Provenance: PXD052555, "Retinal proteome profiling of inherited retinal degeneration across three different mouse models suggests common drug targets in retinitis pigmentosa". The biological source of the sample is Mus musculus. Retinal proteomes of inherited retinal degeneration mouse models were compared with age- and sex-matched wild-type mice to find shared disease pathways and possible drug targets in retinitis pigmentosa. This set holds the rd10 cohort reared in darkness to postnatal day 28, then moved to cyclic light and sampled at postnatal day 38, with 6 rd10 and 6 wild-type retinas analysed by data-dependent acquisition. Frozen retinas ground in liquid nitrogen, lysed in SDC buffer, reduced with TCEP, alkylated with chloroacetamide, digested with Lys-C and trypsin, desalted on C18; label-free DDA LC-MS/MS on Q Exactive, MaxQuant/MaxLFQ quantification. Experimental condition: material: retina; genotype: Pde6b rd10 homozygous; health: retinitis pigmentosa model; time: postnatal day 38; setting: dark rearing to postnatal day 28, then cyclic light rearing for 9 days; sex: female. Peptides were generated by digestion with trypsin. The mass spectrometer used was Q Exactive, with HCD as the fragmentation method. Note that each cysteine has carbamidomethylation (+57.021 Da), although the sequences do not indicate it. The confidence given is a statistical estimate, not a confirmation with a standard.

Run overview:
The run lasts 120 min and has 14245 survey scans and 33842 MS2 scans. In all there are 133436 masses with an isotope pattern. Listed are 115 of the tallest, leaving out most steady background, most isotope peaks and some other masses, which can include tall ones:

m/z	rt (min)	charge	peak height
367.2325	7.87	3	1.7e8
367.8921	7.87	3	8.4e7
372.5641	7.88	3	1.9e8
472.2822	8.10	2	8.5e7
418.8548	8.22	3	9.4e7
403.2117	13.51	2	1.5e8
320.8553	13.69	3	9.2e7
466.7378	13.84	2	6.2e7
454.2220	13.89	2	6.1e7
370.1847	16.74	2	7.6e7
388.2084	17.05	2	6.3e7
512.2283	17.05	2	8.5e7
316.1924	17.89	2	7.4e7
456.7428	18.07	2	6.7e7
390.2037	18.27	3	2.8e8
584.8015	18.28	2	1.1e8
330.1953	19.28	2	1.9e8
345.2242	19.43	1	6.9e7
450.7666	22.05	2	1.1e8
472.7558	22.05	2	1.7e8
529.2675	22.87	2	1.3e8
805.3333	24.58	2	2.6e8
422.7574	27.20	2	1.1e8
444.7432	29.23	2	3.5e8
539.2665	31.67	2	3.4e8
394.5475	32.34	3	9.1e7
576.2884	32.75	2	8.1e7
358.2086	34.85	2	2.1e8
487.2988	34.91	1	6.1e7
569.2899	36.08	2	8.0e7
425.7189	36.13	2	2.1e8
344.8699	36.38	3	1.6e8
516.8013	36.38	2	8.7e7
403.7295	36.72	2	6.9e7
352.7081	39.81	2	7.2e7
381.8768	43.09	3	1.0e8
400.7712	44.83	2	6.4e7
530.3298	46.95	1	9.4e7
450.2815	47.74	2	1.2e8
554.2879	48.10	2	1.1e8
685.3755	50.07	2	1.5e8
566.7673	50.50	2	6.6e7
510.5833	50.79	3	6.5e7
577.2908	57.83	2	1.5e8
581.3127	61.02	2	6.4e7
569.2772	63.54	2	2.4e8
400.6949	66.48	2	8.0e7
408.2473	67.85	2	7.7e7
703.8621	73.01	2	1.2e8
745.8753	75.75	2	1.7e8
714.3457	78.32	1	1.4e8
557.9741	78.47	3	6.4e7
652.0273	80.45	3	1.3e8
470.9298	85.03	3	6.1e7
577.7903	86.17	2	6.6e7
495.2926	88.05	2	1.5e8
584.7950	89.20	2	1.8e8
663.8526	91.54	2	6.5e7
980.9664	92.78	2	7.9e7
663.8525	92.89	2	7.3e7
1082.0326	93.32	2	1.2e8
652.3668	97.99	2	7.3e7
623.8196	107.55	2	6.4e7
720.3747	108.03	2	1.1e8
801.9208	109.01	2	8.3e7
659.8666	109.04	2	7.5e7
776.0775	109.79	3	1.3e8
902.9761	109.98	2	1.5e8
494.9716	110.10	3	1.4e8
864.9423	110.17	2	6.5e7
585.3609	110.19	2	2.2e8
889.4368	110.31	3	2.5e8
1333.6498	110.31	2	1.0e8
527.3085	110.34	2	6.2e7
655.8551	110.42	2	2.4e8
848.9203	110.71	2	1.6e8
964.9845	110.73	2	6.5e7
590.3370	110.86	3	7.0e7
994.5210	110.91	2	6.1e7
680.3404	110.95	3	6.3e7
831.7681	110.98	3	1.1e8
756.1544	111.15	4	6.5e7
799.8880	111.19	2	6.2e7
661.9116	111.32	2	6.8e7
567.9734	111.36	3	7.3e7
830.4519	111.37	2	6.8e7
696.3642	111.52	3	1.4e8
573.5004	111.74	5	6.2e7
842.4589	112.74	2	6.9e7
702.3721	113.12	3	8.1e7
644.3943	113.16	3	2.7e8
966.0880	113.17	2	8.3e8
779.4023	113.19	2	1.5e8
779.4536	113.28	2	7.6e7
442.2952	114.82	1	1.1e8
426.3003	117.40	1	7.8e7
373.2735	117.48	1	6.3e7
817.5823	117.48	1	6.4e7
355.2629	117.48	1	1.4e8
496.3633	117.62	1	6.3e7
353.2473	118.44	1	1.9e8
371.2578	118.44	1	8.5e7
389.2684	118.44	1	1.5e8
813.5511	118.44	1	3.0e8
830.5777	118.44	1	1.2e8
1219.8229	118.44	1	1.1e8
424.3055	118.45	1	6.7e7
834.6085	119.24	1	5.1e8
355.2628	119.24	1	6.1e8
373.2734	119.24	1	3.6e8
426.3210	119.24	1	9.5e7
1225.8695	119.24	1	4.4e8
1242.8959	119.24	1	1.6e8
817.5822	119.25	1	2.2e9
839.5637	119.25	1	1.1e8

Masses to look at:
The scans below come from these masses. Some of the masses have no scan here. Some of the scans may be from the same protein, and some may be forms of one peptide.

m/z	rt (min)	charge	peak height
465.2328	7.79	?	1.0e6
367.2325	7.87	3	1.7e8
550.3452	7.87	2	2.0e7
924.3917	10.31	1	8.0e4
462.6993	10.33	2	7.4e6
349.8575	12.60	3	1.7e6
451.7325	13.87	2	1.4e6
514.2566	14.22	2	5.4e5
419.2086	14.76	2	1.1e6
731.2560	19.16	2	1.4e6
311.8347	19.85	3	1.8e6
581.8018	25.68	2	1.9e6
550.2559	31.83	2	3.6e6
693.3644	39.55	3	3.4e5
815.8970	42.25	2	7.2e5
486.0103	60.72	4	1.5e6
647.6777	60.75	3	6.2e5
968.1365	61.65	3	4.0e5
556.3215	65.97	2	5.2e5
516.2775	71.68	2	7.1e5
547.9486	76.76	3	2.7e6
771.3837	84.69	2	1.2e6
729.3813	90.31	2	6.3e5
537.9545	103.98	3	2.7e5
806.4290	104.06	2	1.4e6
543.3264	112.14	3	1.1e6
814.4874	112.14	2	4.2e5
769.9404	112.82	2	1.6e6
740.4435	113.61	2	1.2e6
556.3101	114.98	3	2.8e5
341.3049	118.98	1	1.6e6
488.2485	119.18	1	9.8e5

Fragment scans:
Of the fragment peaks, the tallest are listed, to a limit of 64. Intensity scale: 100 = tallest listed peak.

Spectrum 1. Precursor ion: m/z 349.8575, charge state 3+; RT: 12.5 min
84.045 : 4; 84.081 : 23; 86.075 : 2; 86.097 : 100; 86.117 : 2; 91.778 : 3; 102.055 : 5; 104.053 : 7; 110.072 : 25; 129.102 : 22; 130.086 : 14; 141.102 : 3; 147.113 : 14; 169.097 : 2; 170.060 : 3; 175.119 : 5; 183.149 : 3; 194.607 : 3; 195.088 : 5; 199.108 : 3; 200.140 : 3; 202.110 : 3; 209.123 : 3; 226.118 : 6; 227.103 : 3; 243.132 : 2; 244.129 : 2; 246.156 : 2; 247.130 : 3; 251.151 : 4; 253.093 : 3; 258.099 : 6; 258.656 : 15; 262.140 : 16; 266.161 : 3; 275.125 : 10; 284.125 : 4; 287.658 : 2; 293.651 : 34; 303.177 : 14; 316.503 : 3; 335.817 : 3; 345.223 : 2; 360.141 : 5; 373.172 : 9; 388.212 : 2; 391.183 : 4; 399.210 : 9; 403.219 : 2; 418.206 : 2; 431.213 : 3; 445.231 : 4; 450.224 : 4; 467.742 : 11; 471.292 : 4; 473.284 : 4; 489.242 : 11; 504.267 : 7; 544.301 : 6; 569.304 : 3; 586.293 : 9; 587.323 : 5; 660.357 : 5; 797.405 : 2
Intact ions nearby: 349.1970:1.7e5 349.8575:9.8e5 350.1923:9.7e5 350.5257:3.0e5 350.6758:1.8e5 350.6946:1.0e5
Putative peptide: IHHGVIEDK, high
Ion assignments: 84.05 imm(E-H2O), 84.08 imm(K-NH3), 86.10 imm(L/I), 102.06 imm(E), 110.07 imm(H), 129.10 y_1-H2O+, 130.09 y_1-NH3+, 147.11 y_1+, 194.61 b_3++, 195.09 int HG, 243.13 int IE, 244.13 y_2-H2O+, 247.13 int HH-CO, 251.15 b_2+, 262.14 y_2+, 275.13 int HH, 373.17 y_3-H2O+, 388.21 b_3+, 391.18 y_3+, 399.21 y_7++, 431.21 int HHGV, 445.23 b_4+, 467.74 y_8++, 504.27 y_4+, 544.30 b_5+, 660.36 y_6+

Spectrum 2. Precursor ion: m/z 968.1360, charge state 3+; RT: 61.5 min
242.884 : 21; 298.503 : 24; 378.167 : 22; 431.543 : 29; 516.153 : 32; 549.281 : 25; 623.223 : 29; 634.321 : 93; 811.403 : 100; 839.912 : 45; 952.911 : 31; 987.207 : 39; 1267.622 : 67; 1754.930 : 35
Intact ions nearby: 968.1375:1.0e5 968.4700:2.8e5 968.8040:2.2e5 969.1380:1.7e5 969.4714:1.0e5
Putative peptide: GPTGSAGTSGPP(ox)GLAGPP(ox)GSP(ox)GPQGSTGPQGIR, very low
Ion assignments: 549.28 y_11++, 634.32 y_13++, 811.40 y_17++, 839.91 y_18++, 1267.62 y_13+

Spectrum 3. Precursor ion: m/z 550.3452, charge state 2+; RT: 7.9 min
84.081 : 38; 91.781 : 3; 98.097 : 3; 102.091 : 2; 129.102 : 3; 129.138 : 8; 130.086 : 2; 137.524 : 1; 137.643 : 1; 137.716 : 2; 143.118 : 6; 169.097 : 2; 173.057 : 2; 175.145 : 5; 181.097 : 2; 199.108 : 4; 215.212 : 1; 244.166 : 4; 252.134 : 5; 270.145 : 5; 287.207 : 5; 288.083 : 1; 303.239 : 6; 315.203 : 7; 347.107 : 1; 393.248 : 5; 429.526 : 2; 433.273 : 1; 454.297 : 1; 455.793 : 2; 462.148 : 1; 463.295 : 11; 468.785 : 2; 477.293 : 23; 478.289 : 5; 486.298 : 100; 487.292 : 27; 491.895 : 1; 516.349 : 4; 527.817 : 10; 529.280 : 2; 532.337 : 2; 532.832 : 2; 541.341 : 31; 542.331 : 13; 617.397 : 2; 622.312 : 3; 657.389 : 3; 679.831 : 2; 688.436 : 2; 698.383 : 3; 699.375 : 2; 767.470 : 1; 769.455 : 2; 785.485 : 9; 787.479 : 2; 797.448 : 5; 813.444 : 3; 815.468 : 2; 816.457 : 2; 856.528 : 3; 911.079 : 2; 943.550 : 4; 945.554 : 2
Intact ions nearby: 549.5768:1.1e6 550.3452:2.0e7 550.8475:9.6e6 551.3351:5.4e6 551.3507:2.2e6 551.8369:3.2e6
Putative peptide: KSVKLSVNPK, fairly high
Ion assignments: 84.08 imm(K-NH3), 129.10 y_1-H2O+, 130.09 y_1-NH3+, 199.11 b_2-NH3+, 244.17 y_2+, 287.21 a_3+, 315.20 b_3+, 393.25 y_7++, 477.29 b_9++, 486.30 y_9++, 541.34 precursor-H2O++, 657.39 y_6+, 785.49 y_7+, 856.53 b_8+

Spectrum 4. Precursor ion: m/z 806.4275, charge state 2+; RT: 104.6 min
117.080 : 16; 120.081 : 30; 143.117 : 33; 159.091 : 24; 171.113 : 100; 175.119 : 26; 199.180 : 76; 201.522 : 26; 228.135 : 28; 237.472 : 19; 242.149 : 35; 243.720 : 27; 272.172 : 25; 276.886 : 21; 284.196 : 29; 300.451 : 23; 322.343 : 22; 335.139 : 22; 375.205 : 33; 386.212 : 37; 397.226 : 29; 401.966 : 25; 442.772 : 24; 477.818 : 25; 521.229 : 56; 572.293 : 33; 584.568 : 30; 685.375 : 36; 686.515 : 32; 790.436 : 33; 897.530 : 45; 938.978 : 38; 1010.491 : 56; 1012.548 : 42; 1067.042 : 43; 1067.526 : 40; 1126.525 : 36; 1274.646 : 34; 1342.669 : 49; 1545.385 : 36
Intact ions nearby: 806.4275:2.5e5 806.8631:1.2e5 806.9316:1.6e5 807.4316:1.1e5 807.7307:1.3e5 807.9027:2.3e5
Putative peptide: VAVGSDADLVIWNPR, high
Ion assignments: 143.12 a_2+, 159.09 imm(W), 171.11 b_2+, 175.12 y_1+, 228.14 int AVG, 272.17 y_2+, 386.21 y_3+, 572.29 y_4+, 685.38 y_5+, 897.53 y_7+, 1012.55 y_8+, 1342.67 y_12+

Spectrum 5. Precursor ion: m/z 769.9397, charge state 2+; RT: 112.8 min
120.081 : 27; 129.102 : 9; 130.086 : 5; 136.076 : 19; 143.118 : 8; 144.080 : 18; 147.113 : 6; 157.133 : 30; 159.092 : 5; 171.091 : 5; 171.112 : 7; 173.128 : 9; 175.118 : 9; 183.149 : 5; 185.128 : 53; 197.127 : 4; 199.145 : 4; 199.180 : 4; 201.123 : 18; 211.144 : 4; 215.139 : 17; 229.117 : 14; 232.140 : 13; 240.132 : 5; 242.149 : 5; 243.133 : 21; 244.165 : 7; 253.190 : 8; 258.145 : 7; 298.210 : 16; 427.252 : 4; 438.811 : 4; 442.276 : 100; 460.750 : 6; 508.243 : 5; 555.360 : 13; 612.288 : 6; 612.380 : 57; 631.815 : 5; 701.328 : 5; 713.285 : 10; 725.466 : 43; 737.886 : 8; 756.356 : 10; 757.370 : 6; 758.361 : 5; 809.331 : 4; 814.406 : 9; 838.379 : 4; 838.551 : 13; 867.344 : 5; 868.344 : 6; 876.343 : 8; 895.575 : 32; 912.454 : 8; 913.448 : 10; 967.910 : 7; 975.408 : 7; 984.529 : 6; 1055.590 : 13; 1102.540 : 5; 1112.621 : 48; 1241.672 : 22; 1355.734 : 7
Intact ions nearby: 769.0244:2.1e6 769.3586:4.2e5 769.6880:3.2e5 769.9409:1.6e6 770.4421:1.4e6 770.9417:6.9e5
Putative peptide: ALLEGCGLLGLPLGR, high
Ion assignments: 143.12 int GL-CO, 157.13 a_2+, 171.11 int GL, 175.12 y_1+, 183.15 int LP-CO, 185.13 b_2+, 211.14 int LP, 215.14 int LE-CO, 232.14 y_2+, 243.13 int LE, 298.21 b_3+, 427.25 b_4+, 442.28 y_4+, 555.36 y_5+, 612.38 y_6+, 701.33 b_7+, 725.47 y_7+, 814.41 b_8+, 838.55 y_8+, 895.58 y_9+, 984.53 b_10+, 1055.59 y_10+, 1112.62 y_11+, 1241.67 y_12+

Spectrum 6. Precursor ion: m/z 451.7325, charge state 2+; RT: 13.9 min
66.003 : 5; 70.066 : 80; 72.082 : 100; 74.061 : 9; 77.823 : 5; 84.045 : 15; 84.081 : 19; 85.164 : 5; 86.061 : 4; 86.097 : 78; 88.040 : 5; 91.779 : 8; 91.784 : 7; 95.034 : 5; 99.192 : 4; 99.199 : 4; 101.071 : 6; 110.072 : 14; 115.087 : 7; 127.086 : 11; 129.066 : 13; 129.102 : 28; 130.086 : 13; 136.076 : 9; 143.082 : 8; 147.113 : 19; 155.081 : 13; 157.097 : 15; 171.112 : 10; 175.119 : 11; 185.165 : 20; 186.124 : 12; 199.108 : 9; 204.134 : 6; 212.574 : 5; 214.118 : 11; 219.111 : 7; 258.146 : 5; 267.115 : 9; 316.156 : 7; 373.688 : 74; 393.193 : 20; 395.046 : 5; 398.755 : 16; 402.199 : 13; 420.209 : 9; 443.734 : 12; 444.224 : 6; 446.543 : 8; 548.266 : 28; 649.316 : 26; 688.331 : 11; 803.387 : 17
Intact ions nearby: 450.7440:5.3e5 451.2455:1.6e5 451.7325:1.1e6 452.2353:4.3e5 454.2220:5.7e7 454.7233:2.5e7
Putative peptide: VGPTGATGDK, high
Ion assignments: 70.07 imm(P), 72.08 imm(V), 74.06 imm(T), 84.08 imm(K-NH3), 88.04 imm(D), 101.07 int GA-CO, 127.09 int GP-CO, 129.07 int GA, 129.10 a_2+, 130.09 y_1-NH3+, 147.11 y_1+, 155.08 int GP, 157.10 b_2+, 171.11 int PT-CO, 199.11 int PT, 316.16 y_7-H2O++, 373.69 y_8++, 393.19 y_9-H2O++, 402.20 y_9++, 420.21 y_4+, 548.27 y_6+, 649.32 y_7+, 803.39 y_9+

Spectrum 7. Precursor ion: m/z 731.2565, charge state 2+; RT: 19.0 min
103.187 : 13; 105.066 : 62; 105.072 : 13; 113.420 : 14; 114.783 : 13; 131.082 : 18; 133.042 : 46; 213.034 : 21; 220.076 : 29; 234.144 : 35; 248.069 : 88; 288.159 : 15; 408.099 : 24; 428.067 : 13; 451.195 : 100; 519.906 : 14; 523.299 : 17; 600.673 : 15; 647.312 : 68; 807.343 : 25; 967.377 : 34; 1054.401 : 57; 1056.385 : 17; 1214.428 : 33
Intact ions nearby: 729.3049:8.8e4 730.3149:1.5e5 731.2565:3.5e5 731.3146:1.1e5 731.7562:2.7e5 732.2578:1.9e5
Putative peptide: SCCSCCPVGCSK, high
Ion assignments: 133.04 imm(C(cam)), 220.08 a_2+, 234.14 y_2+, 248.07 b_2+, 408.10 b_3+, 451.20 y_4+, 647.31 y_6+, 807.34 y_7+, 967.38 y_8+, 1054.40 y_9+, 1214.43 y_10+

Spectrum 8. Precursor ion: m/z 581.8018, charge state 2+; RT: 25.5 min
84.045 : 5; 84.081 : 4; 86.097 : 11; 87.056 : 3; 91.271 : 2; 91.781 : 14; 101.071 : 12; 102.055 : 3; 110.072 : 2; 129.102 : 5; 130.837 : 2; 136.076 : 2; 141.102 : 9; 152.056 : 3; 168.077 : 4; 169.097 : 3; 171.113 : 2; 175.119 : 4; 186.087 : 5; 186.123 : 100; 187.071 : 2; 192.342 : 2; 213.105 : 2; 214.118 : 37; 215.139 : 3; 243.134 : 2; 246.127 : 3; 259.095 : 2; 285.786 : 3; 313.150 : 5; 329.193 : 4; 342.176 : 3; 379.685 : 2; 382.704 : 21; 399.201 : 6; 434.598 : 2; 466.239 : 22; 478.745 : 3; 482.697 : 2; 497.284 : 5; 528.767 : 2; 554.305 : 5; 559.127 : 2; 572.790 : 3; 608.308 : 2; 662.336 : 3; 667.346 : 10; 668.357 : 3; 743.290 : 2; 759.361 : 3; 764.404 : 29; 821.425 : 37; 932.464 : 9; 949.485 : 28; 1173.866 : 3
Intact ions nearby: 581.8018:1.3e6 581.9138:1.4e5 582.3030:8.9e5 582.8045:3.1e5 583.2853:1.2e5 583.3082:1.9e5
Putative peptide: KGSATYRDHK, very low
Ion assignments: 84.08 imm(K-NH3), 110.07 imm(H), 129.10 y_1-H2O+, 136.08 imm(Y), 169.10 b_2-NH3+, 186.12 b_2+, 214.12 b_5-H2O++, 382.70 b_7++, 399.20 y_3+, 572.79 precursor-H2O++, 608.31 b_6+, 764.40 b_7+

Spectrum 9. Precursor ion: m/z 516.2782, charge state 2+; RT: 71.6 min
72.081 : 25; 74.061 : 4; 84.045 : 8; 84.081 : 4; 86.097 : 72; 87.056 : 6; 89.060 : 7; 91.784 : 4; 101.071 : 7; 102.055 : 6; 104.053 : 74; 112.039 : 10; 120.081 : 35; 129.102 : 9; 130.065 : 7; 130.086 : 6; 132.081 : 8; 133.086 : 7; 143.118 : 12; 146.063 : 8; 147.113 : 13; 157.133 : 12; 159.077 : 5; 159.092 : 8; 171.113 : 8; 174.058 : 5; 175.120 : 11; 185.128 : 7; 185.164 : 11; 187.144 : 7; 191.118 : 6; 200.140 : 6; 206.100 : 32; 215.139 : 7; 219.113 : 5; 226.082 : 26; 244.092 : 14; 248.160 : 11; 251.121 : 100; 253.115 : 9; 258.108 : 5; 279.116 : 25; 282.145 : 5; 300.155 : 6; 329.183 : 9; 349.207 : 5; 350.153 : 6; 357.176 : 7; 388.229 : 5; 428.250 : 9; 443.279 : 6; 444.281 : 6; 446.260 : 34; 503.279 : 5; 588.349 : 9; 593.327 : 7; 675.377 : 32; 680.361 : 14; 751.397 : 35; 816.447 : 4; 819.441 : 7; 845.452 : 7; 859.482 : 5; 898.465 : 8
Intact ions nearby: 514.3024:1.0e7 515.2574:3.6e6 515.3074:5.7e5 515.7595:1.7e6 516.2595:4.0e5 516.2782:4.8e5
Putative peptide: (ac)-SNISSIVNR, high
Ion assignments: 72.08 imm(V), 86.10 imm(L/I), 87.06 imm(N), 102.06 a_1+, 175.12 y_1+, 226.08 b_2-H2O+, 244.09 b_2+, 329.18 a_3+, 357.18 b_3+, 388.23 y_3+, 588.35 y_5+, 675.38 y_6+
Probably co-isolated: MFASFPTTK, charge 2, m/z 515.26; its peaks: 147.11 y_1+, 248.16 y_2+, 279.12 b_2+, 349.21 y_3+, 350.15 b_3+, 446.26 y_4+, 593.33 y_5+, 680.36 y_6+, 751.40 y_7+, 898.47 y_8+

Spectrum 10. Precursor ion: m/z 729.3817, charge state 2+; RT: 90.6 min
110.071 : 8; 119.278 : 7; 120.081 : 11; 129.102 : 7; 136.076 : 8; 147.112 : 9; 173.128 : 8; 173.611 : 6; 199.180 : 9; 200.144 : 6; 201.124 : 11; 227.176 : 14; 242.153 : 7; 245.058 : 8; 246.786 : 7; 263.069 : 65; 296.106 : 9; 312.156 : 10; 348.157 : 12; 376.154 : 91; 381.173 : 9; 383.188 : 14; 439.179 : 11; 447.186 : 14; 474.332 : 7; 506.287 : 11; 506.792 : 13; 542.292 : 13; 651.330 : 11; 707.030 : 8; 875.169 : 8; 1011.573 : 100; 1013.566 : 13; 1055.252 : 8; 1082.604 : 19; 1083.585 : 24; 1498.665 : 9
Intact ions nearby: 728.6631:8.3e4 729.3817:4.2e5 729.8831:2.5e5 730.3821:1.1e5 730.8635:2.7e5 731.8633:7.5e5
Putative peptide: M(ox)DLAPPEDVLLTK, fairly high
Ion assignments: 129.10 y_1-H2O+, 147.11 y_1+, 199.18 int LL-CO, 227.18 int LL, 245.06 b_2-H2O+, 263.07 b_2+, 312.16 b_3-CH4SO+, 348.16 a_3+, 376.15 b_3+, 439.18 int PPED, 447.19 b_4+, 474.33 y_4+, 506.29 y_9++, 506.79 y_9++ isotope, 651.33 int PPEDVL, 1011.57 y_9+, 1082.60 y_10+

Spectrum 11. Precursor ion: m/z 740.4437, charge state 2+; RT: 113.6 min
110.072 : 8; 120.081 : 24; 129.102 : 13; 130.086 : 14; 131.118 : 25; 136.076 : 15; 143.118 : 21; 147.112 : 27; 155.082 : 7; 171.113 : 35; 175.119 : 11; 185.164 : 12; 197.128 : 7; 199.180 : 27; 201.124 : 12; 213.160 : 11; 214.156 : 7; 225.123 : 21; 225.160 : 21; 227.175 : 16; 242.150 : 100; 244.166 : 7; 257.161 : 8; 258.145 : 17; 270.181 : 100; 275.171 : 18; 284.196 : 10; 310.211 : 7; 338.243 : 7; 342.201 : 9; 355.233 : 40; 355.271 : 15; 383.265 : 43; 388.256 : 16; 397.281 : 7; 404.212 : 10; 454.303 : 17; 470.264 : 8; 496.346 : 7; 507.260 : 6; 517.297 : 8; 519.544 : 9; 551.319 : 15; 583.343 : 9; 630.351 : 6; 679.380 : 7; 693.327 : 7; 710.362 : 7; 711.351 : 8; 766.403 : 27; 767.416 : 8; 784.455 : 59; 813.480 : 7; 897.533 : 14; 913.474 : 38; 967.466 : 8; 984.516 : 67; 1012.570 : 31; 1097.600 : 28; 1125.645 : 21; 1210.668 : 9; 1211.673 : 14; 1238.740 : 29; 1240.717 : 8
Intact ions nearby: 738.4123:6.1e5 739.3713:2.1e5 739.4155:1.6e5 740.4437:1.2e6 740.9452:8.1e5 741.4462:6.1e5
Putative peptide: IQLLDLPGIIEGAK, high
Ion assignments: 129.10 y_1-H2O+, 130.09 y_1-NH3+, 147.11 y_1+, 201.12 y_2-NH3+, 214.16 a_2+, 225.12 b_2-NH3+, 242.15 b_2+, 257.16 y_3-H2O+, 258.15 y_3-NH3+, 275.17 y_3+, 284.20 int GII, 342.20 int LLD, 355.23 b_3+, 404.21 y_4+, 517.30 y_5+, 583.34 b_5+, 784.46 y_8+, 897.53 y_9+, 1012.57 y_10+, 1125.65 y_11+, 1238.74 y_12+

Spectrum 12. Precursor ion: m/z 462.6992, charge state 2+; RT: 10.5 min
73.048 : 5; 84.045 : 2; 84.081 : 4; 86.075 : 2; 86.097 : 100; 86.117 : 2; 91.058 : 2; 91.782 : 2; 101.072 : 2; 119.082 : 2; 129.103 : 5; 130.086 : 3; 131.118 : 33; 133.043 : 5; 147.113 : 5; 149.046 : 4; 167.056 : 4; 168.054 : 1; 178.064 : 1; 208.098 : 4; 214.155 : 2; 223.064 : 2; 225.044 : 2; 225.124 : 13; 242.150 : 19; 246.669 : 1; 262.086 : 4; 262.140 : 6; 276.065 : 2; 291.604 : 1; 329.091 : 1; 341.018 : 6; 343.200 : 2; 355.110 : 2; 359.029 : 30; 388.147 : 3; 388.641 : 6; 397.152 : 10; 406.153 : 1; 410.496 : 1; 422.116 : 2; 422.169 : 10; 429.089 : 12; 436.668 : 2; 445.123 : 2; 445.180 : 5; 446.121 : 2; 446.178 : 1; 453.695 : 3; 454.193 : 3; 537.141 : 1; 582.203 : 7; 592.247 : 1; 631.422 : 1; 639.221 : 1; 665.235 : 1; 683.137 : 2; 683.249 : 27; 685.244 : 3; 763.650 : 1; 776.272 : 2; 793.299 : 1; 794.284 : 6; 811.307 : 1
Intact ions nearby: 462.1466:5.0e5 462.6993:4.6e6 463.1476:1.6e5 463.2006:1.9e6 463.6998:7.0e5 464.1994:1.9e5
Putative peptide: LQTCCDK, fairly high
Ion assignments: 84.05 imm(Q-NH3), 84.08 imm(K-NH3), 86.10 imm(L/I), 101.07 imm(Q), 129.10 y_1-H2O+, 130.09 y_1-NH3+, 133.04 imm(C(cam)), 147.11 y_1+, 214.16 a_2+, 225.12 b_2-NH3+, 242.15 b_2+, 262.09 int TC, 262.14 y_2+, 276.07 int CD, 291.60 y_4++, 343.20 b_3+, 397.15 y_6-H2O++, 406.15 y_6++, 422.12 int TCC, 422.17 y_3+, 453.70 precursor-H2O++, 454.19 precursor-NH3++, 537.14 int TCCD, 582.20 y_4+, 665.24 y_5-H2O+, 683.25 y_5+, 793.30 y_6-H2O+, 794.28 y_6-NH3+, 811.31 y_6+

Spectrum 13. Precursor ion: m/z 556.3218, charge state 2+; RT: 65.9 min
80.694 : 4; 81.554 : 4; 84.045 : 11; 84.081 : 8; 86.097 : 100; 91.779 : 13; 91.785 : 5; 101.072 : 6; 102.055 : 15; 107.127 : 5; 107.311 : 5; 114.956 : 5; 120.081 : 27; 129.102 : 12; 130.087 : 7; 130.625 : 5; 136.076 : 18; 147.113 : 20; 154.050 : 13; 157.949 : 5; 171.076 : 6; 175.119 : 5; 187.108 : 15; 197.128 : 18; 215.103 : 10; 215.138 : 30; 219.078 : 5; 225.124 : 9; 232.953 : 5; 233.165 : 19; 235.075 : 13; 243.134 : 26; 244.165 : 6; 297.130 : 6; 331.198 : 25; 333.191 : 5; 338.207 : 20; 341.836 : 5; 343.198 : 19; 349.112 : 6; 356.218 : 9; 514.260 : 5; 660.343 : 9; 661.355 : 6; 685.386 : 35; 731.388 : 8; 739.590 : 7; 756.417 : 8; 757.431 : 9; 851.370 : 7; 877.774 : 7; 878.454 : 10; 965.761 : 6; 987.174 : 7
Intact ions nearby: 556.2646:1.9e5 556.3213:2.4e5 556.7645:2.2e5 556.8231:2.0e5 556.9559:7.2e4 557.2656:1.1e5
Putative peptide: ELLAPSGLPSK, high
Ion assignments: 84.05 imm(E-H2O), 84.08 imm(K-NH3), 86.10 imm(L/I), 102.06 a_1+, 129.10 y_1-H2O+, 130.09 y_1-NH3+, 147.11 y_1+, 215.14 a_2+, 225.12 b_2-H2O+, 243.13 b_2+, 331.20 y_3+, 338.21 b_3-H2O+, 343.20 y_7++, 356.22 b_3+, 685.39 y_7+

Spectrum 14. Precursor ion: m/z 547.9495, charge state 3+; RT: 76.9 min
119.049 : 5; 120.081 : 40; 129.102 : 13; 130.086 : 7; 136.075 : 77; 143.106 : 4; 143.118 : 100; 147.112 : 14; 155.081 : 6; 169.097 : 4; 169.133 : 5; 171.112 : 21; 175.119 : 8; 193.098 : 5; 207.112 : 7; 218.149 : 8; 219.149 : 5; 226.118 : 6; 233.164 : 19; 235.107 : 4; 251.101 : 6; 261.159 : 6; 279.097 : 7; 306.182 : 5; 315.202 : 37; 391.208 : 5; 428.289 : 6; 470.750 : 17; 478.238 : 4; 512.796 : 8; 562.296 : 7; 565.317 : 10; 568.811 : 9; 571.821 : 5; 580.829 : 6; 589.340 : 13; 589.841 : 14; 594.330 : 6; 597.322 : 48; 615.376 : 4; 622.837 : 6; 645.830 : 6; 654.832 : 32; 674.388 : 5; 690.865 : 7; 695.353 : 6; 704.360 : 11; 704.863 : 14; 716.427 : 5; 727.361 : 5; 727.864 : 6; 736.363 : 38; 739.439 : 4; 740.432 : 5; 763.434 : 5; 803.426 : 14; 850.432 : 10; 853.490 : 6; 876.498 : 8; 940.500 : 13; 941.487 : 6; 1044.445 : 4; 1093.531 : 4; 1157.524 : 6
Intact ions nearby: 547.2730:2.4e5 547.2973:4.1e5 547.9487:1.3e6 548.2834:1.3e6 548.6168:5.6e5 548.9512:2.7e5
Putative peptide: GLYDGPVHEVM(ox)LPAK, high
Ion assignments: 129.10 y_1-H2O+, 130.09 y_1-NH3+, 136.08 imm(Y), 143.12 a_2+, 147.11 y_1+, 155.08 int GP, 169.10 int PA, 171.11 b_2+, 218.15 y_2+, 251.10 int YD-CO, 279.10 int YD, 306.18 a_3+, 315.20 y_3+, 391.21 int GPVH, 428.29 y_4+, 470.75 y_8++, 562.30 int PVHEV, 565.32 y_11-CH4SO++, 568.81 y_10++, 597.32 y_11++, 622.84 y_12-CH4SO++, 645.83 y_12-H2O++, 654.83 y_12++, 674.39 y_6+, 704.36 y_13-CH4SO++, 704.86 y_13-CH4SO++ isotope, 727.36 y_13-H2O++, 727.86 y_13-H2O++ isotope, 736.36 y_13++, 803.43 y_7+

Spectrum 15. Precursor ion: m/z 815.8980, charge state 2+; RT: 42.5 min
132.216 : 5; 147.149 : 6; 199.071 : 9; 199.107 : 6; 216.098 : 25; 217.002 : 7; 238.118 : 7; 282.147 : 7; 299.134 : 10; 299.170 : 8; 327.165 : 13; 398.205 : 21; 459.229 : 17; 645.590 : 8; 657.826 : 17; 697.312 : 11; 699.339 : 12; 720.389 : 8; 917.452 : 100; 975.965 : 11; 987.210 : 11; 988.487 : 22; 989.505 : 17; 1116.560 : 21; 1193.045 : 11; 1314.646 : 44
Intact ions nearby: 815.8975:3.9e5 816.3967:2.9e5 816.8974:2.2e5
Putative peptide: NTTPTGAAPPAGMTSTR, fairly high
Ion assignments: 199.07 b_2-NH3+, 199.11 int TP, 216.10 b_2+, 299.13 b_3-H2O+, 327.17 int PTGA, 398.21 int PTGAA, 459.23 y_9++, 657.83 y_14++, 697.31 b_8-NH3+, 699.34 y_15-H2O++, 917.45 y_9+, 988.49 y_10+, 1314.65 y_14+

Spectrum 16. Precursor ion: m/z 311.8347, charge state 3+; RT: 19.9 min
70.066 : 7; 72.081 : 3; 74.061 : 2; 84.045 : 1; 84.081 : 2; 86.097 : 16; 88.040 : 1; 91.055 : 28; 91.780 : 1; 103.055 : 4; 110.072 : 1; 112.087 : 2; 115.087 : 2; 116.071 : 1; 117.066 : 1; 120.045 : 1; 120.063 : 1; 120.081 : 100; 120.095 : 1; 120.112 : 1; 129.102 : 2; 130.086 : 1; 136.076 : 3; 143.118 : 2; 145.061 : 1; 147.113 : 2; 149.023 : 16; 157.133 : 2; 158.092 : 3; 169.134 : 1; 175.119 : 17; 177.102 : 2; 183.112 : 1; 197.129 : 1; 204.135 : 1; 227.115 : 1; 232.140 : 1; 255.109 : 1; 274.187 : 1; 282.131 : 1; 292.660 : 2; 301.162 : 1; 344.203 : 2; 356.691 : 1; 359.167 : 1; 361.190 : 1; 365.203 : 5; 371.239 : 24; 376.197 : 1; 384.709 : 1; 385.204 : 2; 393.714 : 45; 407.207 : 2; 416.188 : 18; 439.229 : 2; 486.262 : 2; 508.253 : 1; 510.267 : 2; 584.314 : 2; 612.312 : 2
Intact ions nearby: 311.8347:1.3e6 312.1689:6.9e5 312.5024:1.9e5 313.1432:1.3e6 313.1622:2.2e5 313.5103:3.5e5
Putative peptide: FGSRDPVR, high
Ion assignments: 70.07 imm(P), 72.08 imm(V), 88.04 imm(D), 112.09 imm(R-NH3), 117.07 int GS-CO, 120.08 imm(F), 145.06 int GS, 158.09 y_1-NH3+, 169.13 int PV-CO, 175.12 y_1+, 177.10 a_2+, 197.13 int PV, 274.19 y_2+, 282.13 b_5++, 301.16 int GSR, 356.69 y_6-NH3++, 359.17 int SRD, 365.20 y_6++, 371.24 y_3+, 384.71 y_7-H2O++, 385.20 y_7-NH3++, 393.71 y_7++, 416.19 int GSRD, 486.26 y_4+

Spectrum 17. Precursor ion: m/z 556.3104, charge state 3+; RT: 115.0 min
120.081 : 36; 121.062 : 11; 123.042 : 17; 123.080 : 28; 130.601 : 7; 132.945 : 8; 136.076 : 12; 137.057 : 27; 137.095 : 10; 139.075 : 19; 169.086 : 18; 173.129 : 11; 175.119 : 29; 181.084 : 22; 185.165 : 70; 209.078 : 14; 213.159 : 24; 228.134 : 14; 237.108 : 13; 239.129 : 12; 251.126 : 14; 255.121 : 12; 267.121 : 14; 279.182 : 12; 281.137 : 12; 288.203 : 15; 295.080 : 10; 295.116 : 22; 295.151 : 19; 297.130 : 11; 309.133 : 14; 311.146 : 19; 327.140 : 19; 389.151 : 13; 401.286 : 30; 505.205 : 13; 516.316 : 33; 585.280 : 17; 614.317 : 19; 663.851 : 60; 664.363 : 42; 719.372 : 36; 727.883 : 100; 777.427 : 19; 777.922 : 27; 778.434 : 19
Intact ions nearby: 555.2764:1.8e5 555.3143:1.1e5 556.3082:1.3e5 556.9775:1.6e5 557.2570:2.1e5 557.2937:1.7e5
Putative peptide: IVQVTAADAFLDLIR with a sodium ion in place of a proton (+21.982 Da) (unlocalised), fairly high
Ion assignments: 120.08 imm(F), 175.12 y_1+, 185.17 a_2+, 213.16 b_2+, 228.13 int VQ, 288.20 y_2+, 401.29 y_3+, 516.32 y_4+, 614.32 y_11++, 663.85 y_12++, 719.37 y_13-NH3++, 727.88 y_13++, 777.43 y_14++, 777.92 y_14++ isotope

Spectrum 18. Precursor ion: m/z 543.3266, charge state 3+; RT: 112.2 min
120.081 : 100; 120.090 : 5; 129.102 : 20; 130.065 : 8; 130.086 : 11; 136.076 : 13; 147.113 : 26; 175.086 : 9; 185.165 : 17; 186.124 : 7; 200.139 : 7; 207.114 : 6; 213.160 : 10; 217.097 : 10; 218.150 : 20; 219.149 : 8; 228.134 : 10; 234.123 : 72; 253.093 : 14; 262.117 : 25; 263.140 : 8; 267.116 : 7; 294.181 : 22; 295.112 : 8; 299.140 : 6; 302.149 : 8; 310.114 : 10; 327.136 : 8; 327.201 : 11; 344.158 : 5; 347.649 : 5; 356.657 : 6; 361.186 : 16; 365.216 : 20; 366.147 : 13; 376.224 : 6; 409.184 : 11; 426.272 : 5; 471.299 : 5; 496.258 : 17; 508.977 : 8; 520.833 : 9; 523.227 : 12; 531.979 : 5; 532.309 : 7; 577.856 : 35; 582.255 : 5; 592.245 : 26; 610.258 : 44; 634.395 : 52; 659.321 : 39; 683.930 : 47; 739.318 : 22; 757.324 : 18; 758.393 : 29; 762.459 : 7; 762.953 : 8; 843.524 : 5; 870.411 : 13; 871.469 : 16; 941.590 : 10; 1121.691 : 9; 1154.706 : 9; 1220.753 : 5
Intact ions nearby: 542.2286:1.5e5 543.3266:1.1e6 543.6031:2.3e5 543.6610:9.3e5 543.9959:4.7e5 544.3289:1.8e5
Putative peptide: NFVINVVNRLGAIAK, high
Ion assignments: 120.08 imm(F), 129.10 y_1-H2O+, 130.09 y_1-NH3+, 147.11 y_1+, 185.17 int VI-CO, 200.14 y_2-H2O+, 213.16 int VI, 218.15 y_2+, 228.13 int IN, 234.12 a_2+, 262.12 b_2+, 327.20 int VIN, 344.16 b_3-NH3+, 361.19 b_3+, 426.27 int VINV, 471.30 y_9++, 520.83 y_10++, 577.86 y_11++, 634.40 y_12++, 683.93 y_13++, 941.59 y_9+, 1154.71 y_11+

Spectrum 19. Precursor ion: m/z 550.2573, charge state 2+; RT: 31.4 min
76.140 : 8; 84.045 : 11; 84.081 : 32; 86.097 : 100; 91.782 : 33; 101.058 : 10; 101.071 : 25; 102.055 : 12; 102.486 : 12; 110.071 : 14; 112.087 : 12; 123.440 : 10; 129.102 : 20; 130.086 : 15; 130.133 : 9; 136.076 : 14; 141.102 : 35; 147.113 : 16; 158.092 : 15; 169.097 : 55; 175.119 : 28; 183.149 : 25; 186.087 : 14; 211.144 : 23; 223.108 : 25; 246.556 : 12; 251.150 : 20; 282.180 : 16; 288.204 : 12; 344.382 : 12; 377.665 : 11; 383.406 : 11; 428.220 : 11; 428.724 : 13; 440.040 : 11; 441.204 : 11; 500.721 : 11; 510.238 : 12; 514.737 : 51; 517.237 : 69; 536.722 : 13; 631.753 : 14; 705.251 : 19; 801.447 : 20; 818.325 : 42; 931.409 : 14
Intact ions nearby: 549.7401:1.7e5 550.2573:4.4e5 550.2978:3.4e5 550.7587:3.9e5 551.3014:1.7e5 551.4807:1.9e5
Putative peptide: no reliable match

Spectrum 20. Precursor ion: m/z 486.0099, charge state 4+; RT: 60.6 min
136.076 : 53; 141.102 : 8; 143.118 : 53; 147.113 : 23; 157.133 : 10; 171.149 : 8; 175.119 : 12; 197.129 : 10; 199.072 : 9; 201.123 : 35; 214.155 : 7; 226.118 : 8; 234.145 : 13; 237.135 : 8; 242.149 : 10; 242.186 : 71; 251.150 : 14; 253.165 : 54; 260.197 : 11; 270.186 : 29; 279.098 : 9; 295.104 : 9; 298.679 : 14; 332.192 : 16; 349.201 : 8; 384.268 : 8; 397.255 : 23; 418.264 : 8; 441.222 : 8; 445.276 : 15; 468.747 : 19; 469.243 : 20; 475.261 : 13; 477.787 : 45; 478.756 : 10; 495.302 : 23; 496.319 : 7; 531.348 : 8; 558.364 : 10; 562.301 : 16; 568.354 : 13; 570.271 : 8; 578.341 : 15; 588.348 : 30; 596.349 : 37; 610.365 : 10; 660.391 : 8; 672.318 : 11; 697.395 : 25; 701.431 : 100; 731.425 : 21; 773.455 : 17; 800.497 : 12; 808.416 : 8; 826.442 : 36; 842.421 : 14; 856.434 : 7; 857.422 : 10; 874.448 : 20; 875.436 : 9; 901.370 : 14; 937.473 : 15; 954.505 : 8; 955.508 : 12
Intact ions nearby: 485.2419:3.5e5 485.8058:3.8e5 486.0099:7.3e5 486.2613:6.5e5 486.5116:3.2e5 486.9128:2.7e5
Putative peptide: LRPQTYDLQESNVHLK, high
Ion assignments: 136.08 imm(Y), 147.11 y_1+, 175.12 b_3-H2O++, 242.19 y_2-H2O+, 253.17 b_2-NH3+, 260.20 y_2+, 298.68 b_5++, 349.20 y_6++, 397.26 y_3+, 468.75 y_8-H2O++, 469.24 y_8-NH3++, 495.30 b_4+, 496.32 y_4+, 568.35 a_5+, 578.34 b_5-H2O+, 596.35 b_5+, 610.37 y_5+, 697.40 y_6+, 826.44 y_7+, 856.43 b_7-H2O+, 857.42 b_7-NH3+, 874.45 b_7+, 937.47 y_8-NH3+, 954.51 y_8+

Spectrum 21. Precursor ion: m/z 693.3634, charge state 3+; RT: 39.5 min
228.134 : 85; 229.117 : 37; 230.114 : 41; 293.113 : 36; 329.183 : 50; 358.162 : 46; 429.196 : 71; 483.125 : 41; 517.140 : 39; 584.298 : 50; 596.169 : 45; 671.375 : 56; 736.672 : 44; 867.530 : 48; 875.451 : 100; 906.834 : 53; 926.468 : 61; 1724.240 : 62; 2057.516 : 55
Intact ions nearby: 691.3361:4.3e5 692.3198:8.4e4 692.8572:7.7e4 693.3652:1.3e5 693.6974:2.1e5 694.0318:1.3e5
Putative peptide: VQTPQSPHQHPVAPGAIADK, low
Ion assignments: 228.13 b_2+, 329.18 b_3+, 671.38 y_7+, 875.45 b_8+

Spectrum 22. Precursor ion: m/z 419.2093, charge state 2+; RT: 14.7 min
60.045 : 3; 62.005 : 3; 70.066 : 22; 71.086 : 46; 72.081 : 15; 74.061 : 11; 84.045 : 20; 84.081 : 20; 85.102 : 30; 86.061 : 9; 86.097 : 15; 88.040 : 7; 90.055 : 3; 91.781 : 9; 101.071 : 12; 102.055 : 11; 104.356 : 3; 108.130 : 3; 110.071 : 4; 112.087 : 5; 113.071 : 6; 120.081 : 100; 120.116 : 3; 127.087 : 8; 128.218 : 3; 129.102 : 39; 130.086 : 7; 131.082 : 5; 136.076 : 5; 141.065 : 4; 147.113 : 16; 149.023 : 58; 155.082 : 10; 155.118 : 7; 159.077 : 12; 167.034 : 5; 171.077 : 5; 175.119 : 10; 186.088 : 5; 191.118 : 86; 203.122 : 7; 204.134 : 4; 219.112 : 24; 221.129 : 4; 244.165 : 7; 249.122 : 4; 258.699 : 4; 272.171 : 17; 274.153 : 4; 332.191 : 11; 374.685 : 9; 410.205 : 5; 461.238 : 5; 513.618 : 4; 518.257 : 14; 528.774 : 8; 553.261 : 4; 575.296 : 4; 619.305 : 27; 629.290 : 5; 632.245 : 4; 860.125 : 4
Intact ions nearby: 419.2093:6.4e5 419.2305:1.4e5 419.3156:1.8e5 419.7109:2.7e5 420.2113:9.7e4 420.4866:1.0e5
Putative peptide: AFTGEGQK, high
Ion assignments: 74.06 imm(T), 84.05 imm(E-H2O), 84.08 imm(K-NH3), 101.07 imm(Q), 102.06 imm(E), 120.08 imm(F), 129.10 y_1-H2O+, 130.09 y_1-NH3+, 147.11 y_1+, 191.12 a_2+, 219.11 b_2+, 332.19 y_3+, 374.69 y_7-H2O++, 410.21 precursor-H2O++, 461.24 y_4+, 518.26 y_5+, 619.31 y_6+

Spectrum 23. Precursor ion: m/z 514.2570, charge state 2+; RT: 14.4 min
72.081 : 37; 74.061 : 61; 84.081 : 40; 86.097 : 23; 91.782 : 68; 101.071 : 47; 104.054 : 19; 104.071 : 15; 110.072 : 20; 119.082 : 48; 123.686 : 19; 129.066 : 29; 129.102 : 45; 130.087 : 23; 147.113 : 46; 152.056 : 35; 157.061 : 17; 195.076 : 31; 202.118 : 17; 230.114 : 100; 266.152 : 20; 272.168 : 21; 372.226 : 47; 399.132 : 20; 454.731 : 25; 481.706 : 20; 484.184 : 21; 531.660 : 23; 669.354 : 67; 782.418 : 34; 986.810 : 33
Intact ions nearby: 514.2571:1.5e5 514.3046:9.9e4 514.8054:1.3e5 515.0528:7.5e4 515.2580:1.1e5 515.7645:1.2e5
Putative peptide: TQEPAEPQK, high
Ion assignments: 74.06 a_1+, 84.08 imm(K-NH3), 101.07 imm(Q), 129.10 y_1-H2O+, 130.09 y_1-NH3+, 147.11 y_1+, 202.12 a_2+, 230.11 b_2+, 372.23 y_3+, 454.73 y_8-H2O++, 669.35 y_6+

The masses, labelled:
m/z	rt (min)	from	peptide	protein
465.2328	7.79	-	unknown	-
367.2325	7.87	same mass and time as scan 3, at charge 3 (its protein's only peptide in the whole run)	KSVKLSVNPK	Pdcd11 (rests on one peptide)
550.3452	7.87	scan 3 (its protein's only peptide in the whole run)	KSVKLSVNPK	Pdcd11 (rests on one peptide)
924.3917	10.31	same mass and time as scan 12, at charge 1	LQTCCDK	-
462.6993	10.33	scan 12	LQTCCDK	-
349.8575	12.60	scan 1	IHHGVIEDK	Impg1
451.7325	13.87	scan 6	VGPTGATGDK	Col5a2
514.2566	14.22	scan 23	TQEPAEPQK	Map1a
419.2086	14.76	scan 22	AFTGEGQK	Nsfl1c
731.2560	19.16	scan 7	SCCSCCPVGCSK	Mt1
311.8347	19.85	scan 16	FGSRDPVR	Pygm
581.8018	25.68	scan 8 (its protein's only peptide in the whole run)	KGSATYRDHK (only a guess)	Atp6v1c2, if the peptide is right (rests on one peptide)
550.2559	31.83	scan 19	unknown	-
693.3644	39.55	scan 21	VQTPQSPHQHPVAPGAIADK (uncertain)	Iqsec3, if the peptide is right
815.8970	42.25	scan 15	NTTPTGAAPPAGMTSTR	Map4
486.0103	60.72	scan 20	LRPQTYDLQESNVHLK	Septin8
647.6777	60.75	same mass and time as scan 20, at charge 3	LRPQTYDLQESNVHLK	Septin8
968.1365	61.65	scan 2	GPTGSAGTSGPP(ox)GLAGPP(ox)GSP(ox)GPQGSTGPQGIR (only a guess)	Col5a2, if the peptide is right
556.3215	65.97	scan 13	ELLAPSGLPSK	Kif21a
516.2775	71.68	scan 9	(ac)-SNISSIVNR	Aldh3a1
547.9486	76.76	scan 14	GLYDGPVHEVM(ox)LPAK	Dpysl4
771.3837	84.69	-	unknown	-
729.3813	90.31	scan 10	M(ox)DLAPPEDVLLTK	Map4
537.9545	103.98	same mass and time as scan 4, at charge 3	VAVGSDADLVIWNPR	Dpysl4
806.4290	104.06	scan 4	VAVGSDADLVIWNPR	Dpysl4
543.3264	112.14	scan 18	NFVINVVNRLGAIAK	Col6a2
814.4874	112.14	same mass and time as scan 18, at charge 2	NFVINVVNRLGAIAK	Col6a2
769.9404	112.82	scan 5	ALLEGCGLLGLPLGR	Iqsec3
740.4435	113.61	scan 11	IQLLDLPGIIEGAK	Drg1
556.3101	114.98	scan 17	IVQVTAADAFLDLIR, carrying a sodium ion in place of a proton (+21.982 Da) at an undetermined site	Slc1a3
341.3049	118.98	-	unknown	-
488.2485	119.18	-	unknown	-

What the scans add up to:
- Scans 4 and 14: 2 peptides of Dihydropyrimidinase-related protein 4 (Dpysl4, O35098). These scans cover residues 401-415 and 497-511 of its 572 residues.
- Scans 10 and 15: 2 peptides of Microtubule-associated protein 4 (Map4, P27546). These scans cover residues 357-369 and 845-861 of its 1125 residues.